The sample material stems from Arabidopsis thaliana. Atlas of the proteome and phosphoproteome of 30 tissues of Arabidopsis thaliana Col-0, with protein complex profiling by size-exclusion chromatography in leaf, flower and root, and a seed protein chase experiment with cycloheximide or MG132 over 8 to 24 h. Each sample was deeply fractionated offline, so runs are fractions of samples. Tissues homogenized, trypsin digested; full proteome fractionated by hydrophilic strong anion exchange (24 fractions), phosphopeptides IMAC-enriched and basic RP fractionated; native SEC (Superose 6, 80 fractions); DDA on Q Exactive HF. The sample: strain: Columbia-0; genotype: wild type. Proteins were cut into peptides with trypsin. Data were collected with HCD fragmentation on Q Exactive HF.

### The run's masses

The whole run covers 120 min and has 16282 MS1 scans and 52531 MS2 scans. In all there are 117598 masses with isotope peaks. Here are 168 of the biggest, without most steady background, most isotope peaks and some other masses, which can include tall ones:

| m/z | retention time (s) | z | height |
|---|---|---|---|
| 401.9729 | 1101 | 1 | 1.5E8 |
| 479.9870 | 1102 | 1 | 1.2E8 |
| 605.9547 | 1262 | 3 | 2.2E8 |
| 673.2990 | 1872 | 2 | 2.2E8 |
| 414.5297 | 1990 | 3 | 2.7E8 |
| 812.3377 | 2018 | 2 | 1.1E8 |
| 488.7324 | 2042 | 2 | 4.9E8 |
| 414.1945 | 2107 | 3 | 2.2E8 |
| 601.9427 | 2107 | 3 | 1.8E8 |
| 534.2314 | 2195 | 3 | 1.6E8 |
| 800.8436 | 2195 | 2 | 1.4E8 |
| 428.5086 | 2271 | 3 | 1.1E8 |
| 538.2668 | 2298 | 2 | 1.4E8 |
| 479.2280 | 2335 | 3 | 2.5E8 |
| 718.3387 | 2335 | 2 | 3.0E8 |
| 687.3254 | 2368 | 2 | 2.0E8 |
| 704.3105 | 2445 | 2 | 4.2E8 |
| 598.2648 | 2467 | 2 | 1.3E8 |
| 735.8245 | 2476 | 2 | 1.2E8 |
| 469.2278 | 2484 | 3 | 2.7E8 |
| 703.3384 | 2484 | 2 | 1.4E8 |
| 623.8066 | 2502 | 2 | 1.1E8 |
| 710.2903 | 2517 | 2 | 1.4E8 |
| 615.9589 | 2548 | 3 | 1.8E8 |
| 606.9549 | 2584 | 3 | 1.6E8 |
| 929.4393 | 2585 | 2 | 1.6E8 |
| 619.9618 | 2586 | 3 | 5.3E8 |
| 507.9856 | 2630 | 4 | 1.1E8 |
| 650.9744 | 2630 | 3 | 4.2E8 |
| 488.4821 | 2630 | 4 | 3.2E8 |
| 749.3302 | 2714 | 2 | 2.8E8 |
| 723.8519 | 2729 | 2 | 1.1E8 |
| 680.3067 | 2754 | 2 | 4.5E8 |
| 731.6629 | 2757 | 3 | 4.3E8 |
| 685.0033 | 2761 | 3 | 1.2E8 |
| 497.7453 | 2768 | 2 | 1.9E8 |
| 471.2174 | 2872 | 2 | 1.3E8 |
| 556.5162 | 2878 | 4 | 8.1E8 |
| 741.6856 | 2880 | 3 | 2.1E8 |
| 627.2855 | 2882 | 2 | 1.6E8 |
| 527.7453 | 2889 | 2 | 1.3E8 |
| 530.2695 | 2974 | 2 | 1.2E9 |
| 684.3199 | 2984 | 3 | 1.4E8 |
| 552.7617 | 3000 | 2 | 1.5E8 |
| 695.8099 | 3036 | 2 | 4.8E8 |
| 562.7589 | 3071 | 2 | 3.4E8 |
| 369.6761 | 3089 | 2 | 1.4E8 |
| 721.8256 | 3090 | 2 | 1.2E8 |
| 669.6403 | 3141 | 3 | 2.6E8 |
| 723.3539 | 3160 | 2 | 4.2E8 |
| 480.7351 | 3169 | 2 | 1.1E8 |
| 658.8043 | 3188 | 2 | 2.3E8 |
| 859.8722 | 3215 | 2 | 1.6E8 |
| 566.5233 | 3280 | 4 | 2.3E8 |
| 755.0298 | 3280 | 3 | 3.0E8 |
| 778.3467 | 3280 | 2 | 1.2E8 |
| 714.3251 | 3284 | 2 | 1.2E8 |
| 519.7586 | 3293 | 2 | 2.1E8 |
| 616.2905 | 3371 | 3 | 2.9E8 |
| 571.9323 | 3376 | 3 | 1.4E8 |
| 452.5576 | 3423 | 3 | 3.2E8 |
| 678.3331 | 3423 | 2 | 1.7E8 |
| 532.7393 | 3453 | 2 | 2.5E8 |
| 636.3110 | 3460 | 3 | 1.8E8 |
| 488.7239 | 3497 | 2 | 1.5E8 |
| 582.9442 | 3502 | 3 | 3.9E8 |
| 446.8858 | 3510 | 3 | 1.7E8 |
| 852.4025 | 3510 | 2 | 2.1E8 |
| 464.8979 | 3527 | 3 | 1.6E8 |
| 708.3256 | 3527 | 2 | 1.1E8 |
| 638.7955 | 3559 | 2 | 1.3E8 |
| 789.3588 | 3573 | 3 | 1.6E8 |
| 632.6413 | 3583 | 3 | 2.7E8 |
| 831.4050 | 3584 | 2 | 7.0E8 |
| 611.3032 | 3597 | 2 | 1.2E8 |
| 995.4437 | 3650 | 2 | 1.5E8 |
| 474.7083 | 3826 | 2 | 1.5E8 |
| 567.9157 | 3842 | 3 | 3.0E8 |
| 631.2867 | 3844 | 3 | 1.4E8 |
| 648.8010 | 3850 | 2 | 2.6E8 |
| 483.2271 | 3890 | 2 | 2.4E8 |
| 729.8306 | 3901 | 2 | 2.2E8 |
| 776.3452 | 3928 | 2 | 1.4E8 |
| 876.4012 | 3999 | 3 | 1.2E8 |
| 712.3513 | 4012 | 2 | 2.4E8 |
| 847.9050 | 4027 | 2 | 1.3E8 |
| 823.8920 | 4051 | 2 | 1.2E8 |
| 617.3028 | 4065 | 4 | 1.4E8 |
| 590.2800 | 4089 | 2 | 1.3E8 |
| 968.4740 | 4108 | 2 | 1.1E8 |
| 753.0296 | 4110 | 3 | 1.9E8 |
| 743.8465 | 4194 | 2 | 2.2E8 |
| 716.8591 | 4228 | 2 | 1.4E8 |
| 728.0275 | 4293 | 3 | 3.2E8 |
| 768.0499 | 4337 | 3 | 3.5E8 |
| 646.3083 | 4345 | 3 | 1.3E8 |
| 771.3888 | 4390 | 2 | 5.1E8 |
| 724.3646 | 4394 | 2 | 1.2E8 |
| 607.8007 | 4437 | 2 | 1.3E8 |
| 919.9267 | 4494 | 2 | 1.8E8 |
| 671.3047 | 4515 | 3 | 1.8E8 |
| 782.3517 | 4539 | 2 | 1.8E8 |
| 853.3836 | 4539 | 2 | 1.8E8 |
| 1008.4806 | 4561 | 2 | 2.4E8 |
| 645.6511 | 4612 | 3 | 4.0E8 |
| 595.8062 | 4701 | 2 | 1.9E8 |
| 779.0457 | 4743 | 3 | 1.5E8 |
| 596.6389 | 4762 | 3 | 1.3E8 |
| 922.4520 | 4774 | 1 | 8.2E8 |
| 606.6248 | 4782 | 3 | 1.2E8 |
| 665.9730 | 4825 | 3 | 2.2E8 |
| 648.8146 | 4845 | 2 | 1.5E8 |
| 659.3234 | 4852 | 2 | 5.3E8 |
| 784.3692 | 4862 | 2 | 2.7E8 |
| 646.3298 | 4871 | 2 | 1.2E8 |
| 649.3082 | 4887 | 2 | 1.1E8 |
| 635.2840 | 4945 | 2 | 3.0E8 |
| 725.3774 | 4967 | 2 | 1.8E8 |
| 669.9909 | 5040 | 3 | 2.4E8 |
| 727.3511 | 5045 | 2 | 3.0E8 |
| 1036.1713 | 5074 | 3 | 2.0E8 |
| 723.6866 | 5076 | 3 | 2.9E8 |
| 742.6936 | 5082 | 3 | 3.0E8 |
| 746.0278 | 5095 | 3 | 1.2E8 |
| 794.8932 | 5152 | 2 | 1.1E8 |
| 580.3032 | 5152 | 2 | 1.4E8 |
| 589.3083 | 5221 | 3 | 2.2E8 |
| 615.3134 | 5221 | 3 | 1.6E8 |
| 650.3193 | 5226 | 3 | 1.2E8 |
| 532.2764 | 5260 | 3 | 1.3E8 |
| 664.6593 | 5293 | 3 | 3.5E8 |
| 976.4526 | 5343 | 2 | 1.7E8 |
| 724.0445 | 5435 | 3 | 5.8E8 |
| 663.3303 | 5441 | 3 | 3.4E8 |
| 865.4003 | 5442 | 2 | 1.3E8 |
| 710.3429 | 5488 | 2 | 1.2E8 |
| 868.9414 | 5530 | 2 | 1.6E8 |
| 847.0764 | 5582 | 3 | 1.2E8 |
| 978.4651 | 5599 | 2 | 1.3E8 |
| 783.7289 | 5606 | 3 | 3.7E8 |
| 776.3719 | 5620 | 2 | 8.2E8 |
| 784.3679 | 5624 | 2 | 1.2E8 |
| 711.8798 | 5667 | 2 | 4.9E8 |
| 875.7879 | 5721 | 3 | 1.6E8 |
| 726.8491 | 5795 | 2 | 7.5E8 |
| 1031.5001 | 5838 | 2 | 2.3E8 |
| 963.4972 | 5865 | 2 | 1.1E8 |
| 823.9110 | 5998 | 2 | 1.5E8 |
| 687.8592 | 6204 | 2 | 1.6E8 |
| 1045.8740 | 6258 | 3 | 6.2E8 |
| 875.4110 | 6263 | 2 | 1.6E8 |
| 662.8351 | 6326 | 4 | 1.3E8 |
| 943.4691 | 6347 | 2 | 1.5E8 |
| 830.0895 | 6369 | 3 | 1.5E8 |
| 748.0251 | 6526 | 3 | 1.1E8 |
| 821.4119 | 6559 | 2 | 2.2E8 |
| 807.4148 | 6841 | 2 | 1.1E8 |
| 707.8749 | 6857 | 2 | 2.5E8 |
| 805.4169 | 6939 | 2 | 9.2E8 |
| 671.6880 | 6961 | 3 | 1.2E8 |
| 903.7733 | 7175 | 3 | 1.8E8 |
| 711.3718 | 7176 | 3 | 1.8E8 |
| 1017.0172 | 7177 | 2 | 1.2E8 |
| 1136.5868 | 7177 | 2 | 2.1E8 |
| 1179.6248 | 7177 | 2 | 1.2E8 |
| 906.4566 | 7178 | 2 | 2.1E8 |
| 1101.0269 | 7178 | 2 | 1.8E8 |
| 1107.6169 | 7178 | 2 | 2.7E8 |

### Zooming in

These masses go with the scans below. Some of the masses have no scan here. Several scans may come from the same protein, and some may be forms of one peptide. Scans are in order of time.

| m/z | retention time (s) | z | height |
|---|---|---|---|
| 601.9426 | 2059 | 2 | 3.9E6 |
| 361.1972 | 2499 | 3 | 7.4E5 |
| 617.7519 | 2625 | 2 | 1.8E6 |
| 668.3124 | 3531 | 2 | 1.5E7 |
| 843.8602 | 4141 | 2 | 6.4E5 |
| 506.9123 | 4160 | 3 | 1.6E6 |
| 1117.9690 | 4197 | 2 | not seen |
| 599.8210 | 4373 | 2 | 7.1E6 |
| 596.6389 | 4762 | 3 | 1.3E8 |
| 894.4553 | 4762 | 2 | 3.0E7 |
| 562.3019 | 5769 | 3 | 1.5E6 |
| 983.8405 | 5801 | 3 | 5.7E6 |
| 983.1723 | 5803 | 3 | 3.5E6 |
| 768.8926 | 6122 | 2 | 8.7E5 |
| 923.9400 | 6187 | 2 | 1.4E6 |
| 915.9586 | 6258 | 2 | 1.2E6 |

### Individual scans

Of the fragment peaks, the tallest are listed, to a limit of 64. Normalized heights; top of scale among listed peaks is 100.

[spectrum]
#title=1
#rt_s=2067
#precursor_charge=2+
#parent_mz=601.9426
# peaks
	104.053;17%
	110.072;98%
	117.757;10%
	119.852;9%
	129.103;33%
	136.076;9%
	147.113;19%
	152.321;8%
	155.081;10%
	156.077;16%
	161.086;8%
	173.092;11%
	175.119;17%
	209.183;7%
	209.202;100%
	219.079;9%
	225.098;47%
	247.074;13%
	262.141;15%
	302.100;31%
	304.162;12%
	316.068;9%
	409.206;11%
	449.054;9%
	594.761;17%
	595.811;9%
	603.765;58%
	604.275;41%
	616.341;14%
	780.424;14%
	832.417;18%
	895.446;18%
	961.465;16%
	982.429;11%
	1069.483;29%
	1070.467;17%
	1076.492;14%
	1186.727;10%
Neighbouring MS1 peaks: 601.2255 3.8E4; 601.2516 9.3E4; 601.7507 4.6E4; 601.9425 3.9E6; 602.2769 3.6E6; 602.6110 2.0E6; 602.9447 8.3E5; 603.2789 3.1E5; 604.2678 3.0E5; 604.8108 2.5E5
Assignments: none
Likeliest peptide: no peptide assigned

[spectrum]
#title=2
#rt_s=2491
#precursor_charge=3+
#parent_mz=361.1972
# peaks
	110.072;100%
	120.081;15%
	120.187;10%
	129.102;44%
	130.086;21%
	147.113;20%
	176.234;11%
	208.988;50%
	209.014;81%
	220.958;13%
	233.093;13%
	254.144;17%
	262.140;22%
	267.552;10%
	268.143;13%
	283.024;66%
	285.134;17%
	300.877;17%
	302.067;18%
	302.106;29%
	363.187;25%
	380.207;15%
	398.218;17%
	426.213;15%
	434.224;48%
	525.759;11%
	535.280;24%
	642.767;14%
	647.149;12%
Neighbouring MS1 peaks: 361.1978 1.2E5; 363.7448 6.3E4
Assignments: 147.11 = y1, 262.14 = y2, 363.19 = y3, 434.22 = y4, 285.13 = b2, 398.22 = b3, 535.28 = b4, 268.14 = b4^2+, 129.10 = y1-H2O, 130.09 = y1-NH3, 380.21 = b3-H2O, 110.07 = immonium H, 120.08 = immonium F
Likeliest peptide: HFLHLATDK
Confidence in the match: near certain, 99%
Other candidates: none found
Protein: Eukaryotic translation initiation factor 3 subunit A (TIF3A1, Q9LD55)

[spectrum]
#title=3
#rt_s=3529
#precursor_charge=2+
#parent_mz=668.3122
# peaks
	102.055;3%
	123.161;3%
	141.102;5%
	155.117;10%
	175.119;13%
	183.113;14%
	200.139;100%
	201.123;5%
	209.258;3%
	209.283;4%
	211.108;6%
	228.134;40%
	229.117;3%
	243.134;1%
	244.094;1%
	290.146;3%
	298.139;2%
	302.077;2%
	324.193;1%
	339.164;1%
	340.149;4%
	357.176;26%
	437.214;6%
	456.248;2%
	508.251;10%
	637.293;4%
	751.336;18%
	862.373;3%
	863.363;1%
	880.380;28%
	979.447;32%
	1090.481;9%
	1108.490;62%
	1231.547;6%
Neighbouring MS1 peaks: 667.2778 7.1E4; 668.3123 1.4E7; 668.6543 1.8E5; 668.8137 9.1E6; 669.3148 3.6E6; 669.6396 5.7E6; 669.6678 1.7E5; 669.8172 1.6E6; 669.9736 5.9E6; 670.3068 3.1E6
Assignments: 175.12 = y1, 290.15 = y2, 437.21 = y3, 508.25 = y4, 637.29 = y5, 751.34 = y6, 880.38 = y7, 979.45 = y8, 1108.49 = y9, 228.13 = b2, 357.18 = b3, 456.25 = b4, 862.37 = y7-H2O, 1090.48 = y9-H2O, 211.11 = b2-NH3, 339.16 = b3-H2O, 340.15 = b3-NH3, 200.14 = a2, 201.12 = internal EV-CO, 229.12 = internal EV, 243.13 = internal IE, 244.09 = internal EN, 102.06 = immonium E
Likeliest peptide: NIEVENEAFDR
Confidence in the match: near certain, 99%
Other candidates: none found
Protein: Electron carrier/iron ion-binding protein (At1g32730, A0A178WNL1)

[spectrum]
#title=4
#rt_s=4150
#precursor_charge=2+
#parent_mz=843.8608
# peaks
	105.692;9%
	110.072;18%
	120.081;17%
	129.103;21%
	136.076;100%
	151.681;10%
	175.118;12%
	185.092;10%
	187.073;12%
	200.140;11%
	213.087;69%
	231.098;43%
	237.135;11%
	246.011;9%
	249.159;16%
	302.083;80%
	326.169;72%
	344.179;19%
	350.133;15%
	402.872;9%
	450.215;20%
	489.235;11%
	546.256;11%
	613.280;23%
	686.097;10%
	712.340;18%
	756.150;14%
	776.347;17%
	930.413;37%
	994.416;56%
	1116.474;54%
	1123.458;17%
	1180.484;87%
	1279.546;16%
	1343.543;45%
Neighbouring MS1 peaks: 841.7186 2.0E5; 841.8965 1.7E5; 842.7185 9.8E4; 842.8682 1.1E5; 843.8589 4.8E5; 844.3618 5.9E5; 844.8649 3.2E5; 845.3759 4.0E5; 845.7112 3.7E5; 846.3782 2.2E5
Assignments: 175.12 = y1, 450.22 = y4, 613.28 = y5, 776.35 = y6, 994.42 = y8, 1123.46 = y9, 1180.48 = y10, 1343.54 = y11, 231.10 = b2, 344.18 = b3, 712.34 = y6-CH4SO, 930.41 = y8-CH4SO, 1116.47 = y10-CH4SO, 1279.55 = y11-CH4SO, 213.09 = b2-H2O, 326.17 = b3-H2O, 489.24 = b4-H2O, 546.26 = b5-H2O, 187.07 = internal GE, 350.13 = internal YGE, 136.08 = immonium Y
Likeliest peptide: ETLYGESMYYGAM(ox)R
Confidence in the match: near certain, 99%
Other candidates: none found
Protein: Plant UBX domain-containing protein 7 (PUX7, Q94JZ8)

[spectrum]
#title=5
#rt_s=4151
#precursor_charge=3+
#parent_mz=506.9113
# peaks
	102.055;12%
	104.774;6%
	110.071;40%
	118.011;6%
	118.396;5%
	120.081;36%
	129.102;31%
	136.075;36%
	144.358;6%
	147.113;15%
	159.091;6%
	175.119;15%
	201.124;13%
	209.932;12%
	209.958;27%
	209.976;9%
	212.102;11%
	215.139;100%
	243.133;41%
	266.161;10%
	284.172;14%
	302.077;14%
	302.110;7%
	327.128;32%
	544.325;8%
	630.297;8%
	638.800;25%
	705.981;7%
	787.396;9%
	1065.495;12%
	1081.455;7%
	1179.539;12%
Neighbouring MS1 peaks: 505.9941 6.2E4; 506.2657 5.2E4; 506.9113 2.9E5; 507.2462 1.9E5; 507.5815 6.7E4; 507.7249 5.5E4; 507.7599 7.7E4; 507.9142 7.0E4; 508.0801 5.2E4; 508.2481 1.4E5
Assignments: 147.11 = y1, 284.17 = y2, 544.33 = y4, 1065.50 = y8, 1179.54 = y9, 638.80 = y10^2+, 243.13 = b2, 129.10 = y1-H2O, 266.16 = y2-H2O, 215.14 = a2, 212.10 = internal PN, 327.13 = internal PND, 102.06 = immonium E, 110.07 = immonium H, 120.08 = immonium F, 136.08 = immonium Y
Likeliest peptide: IEPNDYQDLFHK
Confidence in the match: near certain, 99%
Other candidates: none found
Protein: Synergin gamma C-terminal domain-containing protein (At1g54920, F4HYL8)

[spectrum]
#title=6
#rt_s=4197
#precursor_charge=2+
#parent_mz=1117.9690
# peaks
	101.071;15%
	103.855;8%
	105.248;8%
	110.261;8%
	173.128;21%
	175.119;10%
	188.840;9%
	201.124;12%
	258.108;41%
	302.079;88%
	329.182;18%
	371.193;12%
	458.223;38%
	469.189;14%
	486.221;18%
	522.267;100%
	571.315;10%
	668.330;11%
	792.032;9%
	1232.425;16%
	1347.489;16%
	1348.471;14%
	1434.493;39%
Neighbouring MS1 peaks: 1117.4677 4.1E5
Assignments: 175.12 = y1, 522.27 = y4, 1232.43 = y9, 1347.49 = y10, 1434.49 = y11, 201.12 = b2, 329.18 = b3, 458.22 = b4, 571.32 = b5, 668.33 = b6-H2O, 173.13 = a2, 258.11 = internal QE, 371.19 = internal IQE, 486.22 = internal QELD, 101.07 = immonium Q
Likeliest peptide: SIQELDLSDC(cam)EC(cam)C(cam)TPSYR at M+2
Confidence in the match: near certain, 99%
Other candidates: none found
Protein: Paired amphipathic helix protein Sin3-like 1 (SNL1, Q9SRH9)

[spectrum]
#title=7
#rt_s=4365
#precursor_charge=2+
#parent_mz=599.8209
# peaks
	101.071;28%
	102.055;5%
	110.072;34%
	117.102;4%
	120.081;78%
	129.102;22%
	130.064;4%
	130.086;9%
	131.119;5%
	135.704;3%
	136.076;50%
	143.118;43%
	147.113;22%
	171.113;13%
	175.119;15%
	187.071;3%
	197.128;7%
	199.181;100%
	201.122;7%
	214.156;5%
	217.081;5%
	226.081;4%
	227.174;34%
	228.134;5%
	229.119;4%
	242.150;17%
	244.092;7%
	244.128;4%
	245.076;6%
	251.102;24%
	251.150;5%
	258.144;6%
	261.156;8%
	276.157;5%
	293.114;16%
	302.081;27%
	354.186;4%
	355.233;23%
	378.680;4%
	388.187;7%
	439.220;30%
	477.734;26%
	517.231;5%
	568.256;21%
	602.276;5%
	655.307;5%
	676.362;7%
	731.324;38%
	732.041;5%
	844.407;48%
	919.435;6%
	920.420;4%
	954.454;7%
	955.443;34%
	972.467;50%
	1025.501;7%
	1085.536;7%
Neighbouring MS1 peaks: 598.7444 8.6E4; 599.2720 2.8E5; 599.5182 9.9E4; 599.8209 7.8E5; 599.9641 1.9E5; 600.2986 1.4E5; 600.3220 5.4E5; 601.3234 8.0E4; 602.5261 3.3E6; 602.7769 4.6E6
Assignments: 147.11 = y1, 276.16 = y2, 439.22 = y3, 568.26 = y4, 731.32 = y5, 844.41 = y6, 972.47 = y7, 1085.54 = y8, 227.17 = b2, 355.23 = b3, 129.10 = y1-H2O, 130.09 = y1-NH3, 258.14 = y2-H2O, 954.45 = y7-H2O, 955.44 = y7-NH3, 477.73 = y7-H2O^2+, 199.18 = a2, 214.16 = internal LQ-CO, 242.15 = internal LQ, 293.11 = internal YE, 101.07 = immonium Q, 102.06 = immonium E, 136.08 = immonium Y
Likeliest peptide: LLQLYEYEK
Confidence in the match: near certain, 99%
Other candidates: none found
Protein: Paired amphipathic helix protein Sin3-like 1 (SNL1, Q9SRH9)

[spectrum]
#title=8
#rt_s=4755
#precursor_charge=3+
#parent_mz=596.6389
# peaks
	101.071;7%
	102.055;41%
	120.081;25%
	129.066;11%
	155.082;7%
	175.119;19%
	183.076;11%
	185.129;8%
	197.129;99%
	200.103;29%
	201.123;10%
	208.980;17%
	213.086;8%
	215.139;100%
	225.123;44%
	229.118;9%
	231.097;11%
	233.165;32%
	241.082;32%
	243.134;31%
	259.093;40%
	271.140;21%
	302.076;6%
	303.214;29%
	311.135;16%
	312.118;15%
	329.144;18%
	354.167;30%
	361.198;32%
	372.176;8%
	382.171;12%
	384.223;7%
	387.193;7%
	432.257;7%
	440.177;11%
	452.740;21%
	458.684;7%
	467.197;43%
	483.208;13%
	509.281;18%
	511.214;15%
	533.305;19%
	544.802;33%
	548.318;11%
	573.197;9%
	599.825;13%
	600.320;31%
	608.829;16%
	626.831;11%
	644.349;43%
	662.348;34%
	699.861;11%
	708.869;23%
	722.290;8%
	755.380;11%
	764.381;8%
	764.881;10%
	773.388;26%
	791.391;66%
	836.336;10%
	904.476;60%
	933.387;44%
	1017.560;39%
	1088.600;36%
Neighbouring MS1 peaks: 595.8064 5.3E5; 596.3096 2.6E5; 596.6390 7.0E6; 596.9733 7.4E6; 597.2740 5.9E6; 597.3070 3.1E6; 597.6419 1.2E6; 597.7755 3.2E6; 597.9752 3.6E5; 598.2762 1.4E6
Assignments: 175.12 = y1, 303.21 = y2, 432.26 = y3, 533.31 = y4, 662.35 = y5, 791.39 = y6, 904.48 = y7, 452.74 = y7^2+, 1017.56 = y8, 509.28 = y8^2+, 1088.60 = y9, 544.80 = y9^2+, 608.83 = y10^2+, 644.35 = y11^2+, 708.87 = y12^2+, 773.39 = y13^2+, 243.13 = b2, 372.18 = b3, 387.19 = y6-H2O^2+, 599.83 = y10-H2O^2+, 600.32 = y10-NH3^2+, 699.86 = y12-H2O^2+, 764.38 = y13-H2O^2+, 764.88 = y13-NH3^2+, 225.12 = b2-H2O, 354.17 = b3-H2O, 483.21 = b4-H2O, 102.06 = a1, 215.14 = a2, 185.13 = internal AL, 200.10 = internal AQ, 213.09 = internal ET-H2O, 231.10 = internal ET, 241.08 = internal EE-H2O, 259.09 = internal EE, 271.14 = internal AQA, 311.14 = internal EAQ-H2O, 329.14 = internal EAQ, 384.22 = internal AQAL, 101.07 = immonium Q
Likeliest peptide: ELEEAQALLEETEKR
Confidence in the match: near certain, 99%
Other candidates: none found
Protein: Eukaryotic translation initiation factor 3 subunit A (TIF3A1, Q9LD55)

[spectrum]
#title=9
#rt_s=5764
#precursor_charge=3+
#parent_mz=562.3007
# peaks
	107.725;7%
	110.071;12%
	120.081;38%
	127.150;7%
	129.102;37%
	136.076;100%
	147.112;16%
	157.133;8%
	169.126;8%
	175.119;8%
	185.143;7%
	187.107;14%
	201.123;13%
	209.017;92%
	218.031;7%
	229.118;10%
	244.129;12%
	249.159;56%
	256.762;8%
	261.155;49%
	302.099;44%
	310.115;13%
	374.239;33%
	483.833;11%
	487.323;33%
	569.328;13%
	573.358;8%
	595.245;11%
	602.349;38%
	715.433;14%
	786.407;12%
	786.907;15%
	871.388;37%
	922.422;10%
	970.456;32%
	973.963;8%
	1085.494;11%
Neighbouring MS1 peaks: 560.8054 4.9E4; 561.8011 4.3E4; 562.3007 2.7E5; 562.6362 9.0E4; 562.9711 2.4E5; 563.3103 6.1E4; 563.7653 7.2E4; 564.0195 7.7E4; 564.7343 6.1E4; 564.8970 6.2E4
Assignments: 147.11 = y1, 261.16 = y2, 374.24 = y3, 487.32 = y4, 602.35 = y5, 715.43 = y6, 786.41 = y14^2+, 871.39 = b8, 970.46 = b9, 129.10 = y1-H2O, 244.13 = y2-NH3, 249.16 = a2, 201.12 = internal LD-CO, 229.12 = internal LD, 310.12 = internal GDH, 110.07 = immonium H, 136.08 = immonium Y, 786.91 = y14^2+ M+1
Likeliest peptide: LYGDHGLDVIDILNK
Confidence in the match: near certain, 99%
Other candidates: none found
Protein: Paired amphipathic helix protein Sin3-like 1 (SNL1, Q9SRH9)

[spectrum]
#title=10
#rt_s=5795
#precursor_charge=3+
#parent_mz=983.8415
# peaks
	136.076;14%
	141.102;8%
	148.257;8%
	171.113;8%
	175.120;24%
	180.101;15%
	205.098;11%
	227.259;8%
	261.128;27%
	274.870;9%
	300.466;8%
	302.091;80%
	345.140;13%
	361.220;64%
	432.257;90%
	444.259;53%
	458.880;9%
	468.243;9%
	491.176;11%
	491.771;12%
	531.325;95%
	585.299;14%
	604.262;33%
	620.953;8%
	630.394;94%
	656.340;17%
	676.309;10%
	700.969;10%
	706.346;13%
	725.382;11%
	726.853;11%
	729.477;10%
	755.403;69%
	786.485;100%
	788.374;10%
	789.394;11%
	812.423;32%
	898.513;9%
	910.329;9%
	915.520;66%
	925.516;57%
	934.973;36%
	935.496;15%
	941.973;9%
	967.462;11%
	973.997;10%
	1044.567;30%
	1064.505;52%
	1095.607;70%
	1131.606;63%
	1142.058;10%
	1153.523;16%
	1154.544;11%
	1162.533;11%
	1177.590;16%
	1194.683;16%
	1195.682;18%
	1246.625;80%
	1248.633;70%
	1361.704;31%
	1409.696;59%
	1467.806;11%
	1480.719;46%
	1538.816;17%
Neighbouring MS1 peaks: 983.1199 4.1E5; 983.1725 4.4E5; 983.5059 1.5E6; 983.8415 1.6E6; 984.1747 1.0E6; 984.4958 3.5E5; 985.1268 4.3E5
Assignments: 175.12 = y1, 361.22 = y3, 432.26 = y4, 531.33 = y5, 630.39 = y6, 786.49 = y8, 915.52 = y9, 1044.57 = y10, 1131.61 = y11, 1246.63 = y12, 1409.70 = y13, 1480.72 = y14, 585.30 = b5, 656.34 = b6, 755.40 = b7, 812.42 = b8, 925.52 = b9, 491.77 = b10^2+, 1095.61 = b11, 1194.68 = b12, 1467.81 = b15, 1538.82 = b16, 898.51 = y9-NH3, 725.38 = b15-H2O^2+, 171.11 = internal AV, 345.14 = internal DSAA, 136.08 = immonium Y, 1195.68 = b12 M+1
Likeliest peptide: IRGEEAVGLGIVDSAAYDSEEGVVVASVR at M+2
Confidence in the match: near certain, 99%
Other candidates: none found
Protein: Enoyl-CoA delta isomerase 2, peroxisomal (ECI2, O23299)

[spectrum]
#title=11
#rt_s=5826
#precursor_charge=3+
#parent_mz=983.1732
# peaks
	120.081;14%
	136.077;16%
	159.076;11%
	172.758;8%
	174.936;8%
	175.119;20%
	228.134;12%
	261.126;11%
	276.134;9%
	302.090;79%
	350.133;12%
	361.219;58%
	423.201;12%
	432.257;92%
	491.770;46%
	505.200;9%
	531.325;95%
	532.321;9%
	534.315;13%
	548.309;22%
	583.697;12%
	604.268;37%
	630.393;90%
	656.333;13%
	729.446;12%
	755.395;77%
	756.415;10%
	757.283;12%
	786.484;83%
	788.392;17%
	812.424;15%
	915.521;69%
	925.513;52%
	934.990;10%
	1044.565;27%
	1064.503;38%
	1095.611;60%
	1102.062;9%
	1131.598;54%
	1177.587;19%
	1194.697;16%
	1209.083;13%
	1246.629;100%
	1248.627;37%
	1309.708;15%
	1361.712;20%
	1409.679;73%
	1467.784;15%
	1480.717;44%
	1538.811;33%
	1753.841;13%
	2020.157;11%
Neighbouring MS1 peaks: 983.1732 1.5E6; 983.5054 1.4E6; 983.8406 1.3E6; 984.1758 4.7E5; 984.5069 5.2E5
Assignments: 175.12 = y1, 361.22 = y3, 432.26 = y4, 531.33 = y5, 630.39 = y6, 786.48 = y8, 915.52 = y9, 1044.57 = y10, 1131.60 = y11, 1246.63 = y12, 1409.68 = y13, 1480.72 = y14, 1753.84 = y17, 656.33 = b6, 755.40 = b7, 812.42 = b8, 925.51 = b9, 491.77 = b10^2+, 1095.61 = b11, 548.31 = b11^2+, 1194.70 = b12, 1309.71 = b13, 1467.78 = b15, 1538.81 = b16, 1209.08 = b24^2+, 159.08 = internal SA, 228.13 = internal AVG, 350.13 = internal AYD, 136.08 = immonium Y
Likeliest peptide: IRGEEAVGLGIVDSAAYDSEEGVVVASVR
Confidence in the match: near certain, 99%
Other candidates: none found
Protein: Enoyl-CoA delta isomerase 2, peroxisomal (ECI2, O23299)
Apparently also in the isolation window: IM(ox)DEVIAISSEEAIETAK [z=2] - 261.13 = b2, 604.27 = b5, 1064.50 = y10, 1177.59 = y11, 1248.63 = y12, 1361.71 = y13

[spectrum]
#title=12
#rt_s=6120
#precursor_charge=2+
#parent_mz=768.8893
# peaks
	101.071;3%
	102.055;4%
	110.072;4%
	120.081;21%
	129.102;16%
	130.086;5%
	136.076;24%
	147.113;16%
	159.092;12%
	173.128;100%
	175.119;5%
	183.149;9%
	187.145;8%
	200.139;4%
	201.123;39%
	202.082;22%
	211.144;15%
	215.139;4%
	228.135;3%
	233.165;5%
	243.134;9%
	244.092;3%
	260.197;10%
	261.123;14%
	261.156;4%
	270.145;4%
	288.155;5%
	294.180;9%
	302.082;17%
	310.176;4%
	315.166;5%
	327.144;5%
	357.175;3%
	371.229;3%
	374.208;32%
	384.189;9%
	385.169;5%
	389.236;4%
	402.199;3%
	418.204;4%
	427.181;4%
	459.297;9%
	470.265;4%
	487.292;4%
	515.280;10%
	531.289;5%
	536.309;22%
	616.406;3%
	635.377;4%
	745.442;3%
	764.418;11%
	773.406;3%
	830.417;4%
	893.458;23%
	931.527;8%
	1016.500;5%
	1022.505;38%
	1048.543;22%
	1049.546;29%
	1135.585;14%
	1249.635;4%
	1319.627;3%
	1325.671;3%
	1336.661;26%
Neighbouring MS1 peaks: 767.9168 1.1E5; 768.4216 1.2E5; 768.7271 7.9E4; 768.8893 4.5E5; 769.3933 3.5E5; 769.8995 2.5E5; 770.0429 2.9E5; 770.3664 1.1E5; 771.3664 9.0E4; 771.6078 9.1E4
Assignments: 147.11 = y1, 260.20 = y2, 389.24 = y3, 536.31 = y4, 635.38 = y5, 764.42 = y6, 893.46 = y7, 1022.51 = y8, 1135.59 = y9, 1249.64 = y10, 1336.66 = y11, 201.12 = b2, 288.16 = b3, 402.20 = b4, 515.28 = b5, 129.10 = y1-H2O, 130.09 = y1-NH3, 371.23 = y3-H2O, 1319.63 = y11-NH3, 270.15 = b3-H2O, 384.19 = b4-H2O, 385.17 = b4-NH3, 173.13 = a2, 200.14 = internal NL-CO, 202.08 = internal SN, 215.14 = internal LE-CO, 228.14 = internal NL, 243.13 = internal LE, 315.17 = internal ISN, 357.18 = internal NLE, 102.06 = immonium E, 120.08 = immonium F
Likeliest peptide: SISNLEEEVFELK
Confidence in the match: very likely, 90%
Other candidates: none found
Protein: Kinesin-like protein KIN-14U (KIN14U, Q8W0Y9)

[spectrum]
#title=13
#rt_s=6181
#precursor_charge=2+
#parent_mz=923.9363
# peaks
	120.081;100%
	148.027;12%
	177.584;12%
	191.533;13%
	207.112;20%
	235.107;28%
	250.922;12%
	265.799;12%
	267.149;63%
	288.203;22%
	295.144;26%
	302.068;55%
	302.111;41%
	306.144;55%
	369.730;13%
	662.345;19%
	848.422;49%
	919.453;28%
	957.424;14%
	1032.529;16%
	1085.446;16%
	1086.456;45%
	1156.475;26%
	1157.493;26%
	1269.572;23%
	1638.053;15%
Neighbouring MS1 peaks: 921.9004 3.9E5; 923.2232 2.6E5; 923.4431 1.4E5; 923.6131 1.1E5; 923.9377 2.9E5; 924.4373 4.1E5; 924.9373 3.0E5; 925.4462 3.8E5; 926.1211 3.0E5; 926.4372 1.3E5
Assignments: 662.35 = y7, 848.42 = y8, 919.45 = y9, 1032.53 = y10, 295.14 = b2, 267.15 = a2, 120.08 = immonium F
Likeliest peptide: FFSNGFDLAWAQTAGSK
Confidence in the match: very likely, 90%
Other candidates: none found
Protein: Enoyl-CoA delta isomerase 2, peroxisomal (ECI2, O23299)

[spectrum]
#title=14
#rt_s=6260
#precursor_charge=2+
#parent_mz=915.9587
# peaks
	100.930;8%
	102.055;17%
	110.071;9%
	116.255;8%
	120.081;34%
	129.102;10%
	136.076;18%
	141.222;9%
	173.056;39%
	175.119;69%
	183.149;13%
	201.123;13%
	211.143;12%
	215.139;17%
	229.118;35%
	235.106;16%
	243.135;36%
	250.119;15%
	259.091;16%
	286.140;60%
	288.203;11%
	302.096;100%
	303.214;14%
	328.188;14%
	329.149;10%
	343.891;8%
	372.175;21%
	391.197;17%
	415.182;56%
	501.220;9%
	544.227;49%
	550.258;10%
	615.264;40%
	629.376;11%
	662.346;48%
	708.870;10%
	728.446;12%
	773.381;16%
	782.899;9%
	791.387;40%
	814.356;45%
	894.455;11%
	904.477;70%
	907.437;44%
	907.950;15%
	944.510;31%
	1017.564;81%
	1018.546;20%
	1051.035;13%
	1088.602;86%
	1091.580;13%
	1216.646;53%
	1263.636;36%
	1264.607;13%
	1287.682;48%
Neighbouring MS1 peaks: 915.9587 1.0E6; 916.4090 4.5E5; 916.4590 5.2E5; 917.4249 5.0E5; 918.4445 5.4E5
Compared with scan 8, this peptide measures about 43.01 Da heavier. The peaks in common include that scan's y2, y5, y6, y7, y8, y9, y12^2+ and y13^2+. Shifted by that mass: that scan's b2 to 286.14, b3 to 415.18.
Assignments: 175.12 = y1, 303.21 = y2, 662.35 = y5, 791.39 = y6, 904.48 = y7, 1017.56 = y8, 1088.60 = y9, 1216.65 = y10, 1287.68 = y11, 708.87 = y12^2+, 773.38 = y13^2+, 173.06 = b1, 286.14 = b2, 415.18 = b3, 544.23 = b4, 615.26 = b5, 814.36 = b7, 907.44 = precursor-NH3^2+, 215.14 = internal LE-CO, 243.14 = internal LE, 259.09 = internal EE, 372.18 = internal LEE, 102.06 = immonium E
Likeliest peptide: (carb)-ELEEAQALLEETEKR
Confidence in the match: very likely, 90%
Other candidates: none found
Protein: Eukaryotic translation initiation factor 3 subunit A (TIF3A1, Q9LD55)

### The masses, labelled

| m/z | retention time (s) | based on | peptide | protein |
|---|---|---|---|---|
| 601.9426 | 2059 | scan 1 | not assigned | - |
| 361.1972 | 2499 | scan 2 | HFLHLATDK | TIF3A1 |
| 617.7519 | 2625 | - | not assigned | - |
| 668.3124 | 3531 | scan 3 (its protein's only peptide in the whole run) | NIEVENEAFDR | Electron carrier/iron ion-binding protein (A0A178WNL1) (rests on one peptide) |
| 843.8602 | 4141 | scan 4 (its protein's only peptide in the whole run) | ETLYGESMYYGAM(ox)R | PUX7 (rests on one peptide) |
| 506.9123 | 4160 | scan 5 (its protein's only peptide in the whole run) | IEPNDYQDLFHK | Synergin gamma C-terminal domain-containing protein (F4HYL8) (rests on one peptide) |
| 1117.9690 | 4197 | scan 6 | SIQELDLSDC(cam)EC(cam)C(cam)TPSYR at M+2 | SNL1 |
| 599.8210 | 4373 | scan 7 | LLQLYEYEK | SNL1 |
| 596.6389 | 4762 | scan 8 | ELEEAQALLEETEKR | TIF3A1 |
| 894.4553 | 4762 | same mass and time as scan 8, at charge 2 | ELEEAQALLEETEKR | TIF3A1 |
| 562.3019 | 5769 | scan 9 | LYGDHGLDVIDILNK | SNL1 |
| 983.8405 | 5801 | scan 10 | IRGEEAVGLGIVDSAAYDSEEGVVVASVR at M+2 | ECI2 |
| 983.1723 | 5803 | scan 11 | IRGEEAVGLGIVDSAAYDSEEGVVVASVR | ECI2 |
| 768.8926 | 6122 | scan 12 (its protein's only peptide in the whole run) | SISNLEEEVFELK | KIN14U (rests on one peptide) |
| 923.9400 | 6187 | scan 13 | FFSNGFDLAWAQTAGSK | ECI2 |
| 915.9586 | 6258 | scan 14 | (carb)-ELEEAQALLEETEKR | TIF3A1 |

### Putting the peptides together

- Scans 2, 8 and 14: 2 peptides of Eukaryotic translation initiation factor 3 subunit A (TIF3A1, Q9LD55). These scans cover residues 91-99 and 628-642 of its 987 residues.
- Scans 6, 7 and 9: 3 peptides of Paired amphipathic helix protein Sin3-like 1 (SNL1, Q9SRH9). These scans cover residues 459-476, 585-599 and 1207-1215 of its 1372 residues.
- Scans 10, 11 and 13: 2 peptides of Enoyl-CoA delta isomerase 2, peroxisomal (ECI2, O23299). These scans cover residues 56-72 and 170-198 of its 240 residues.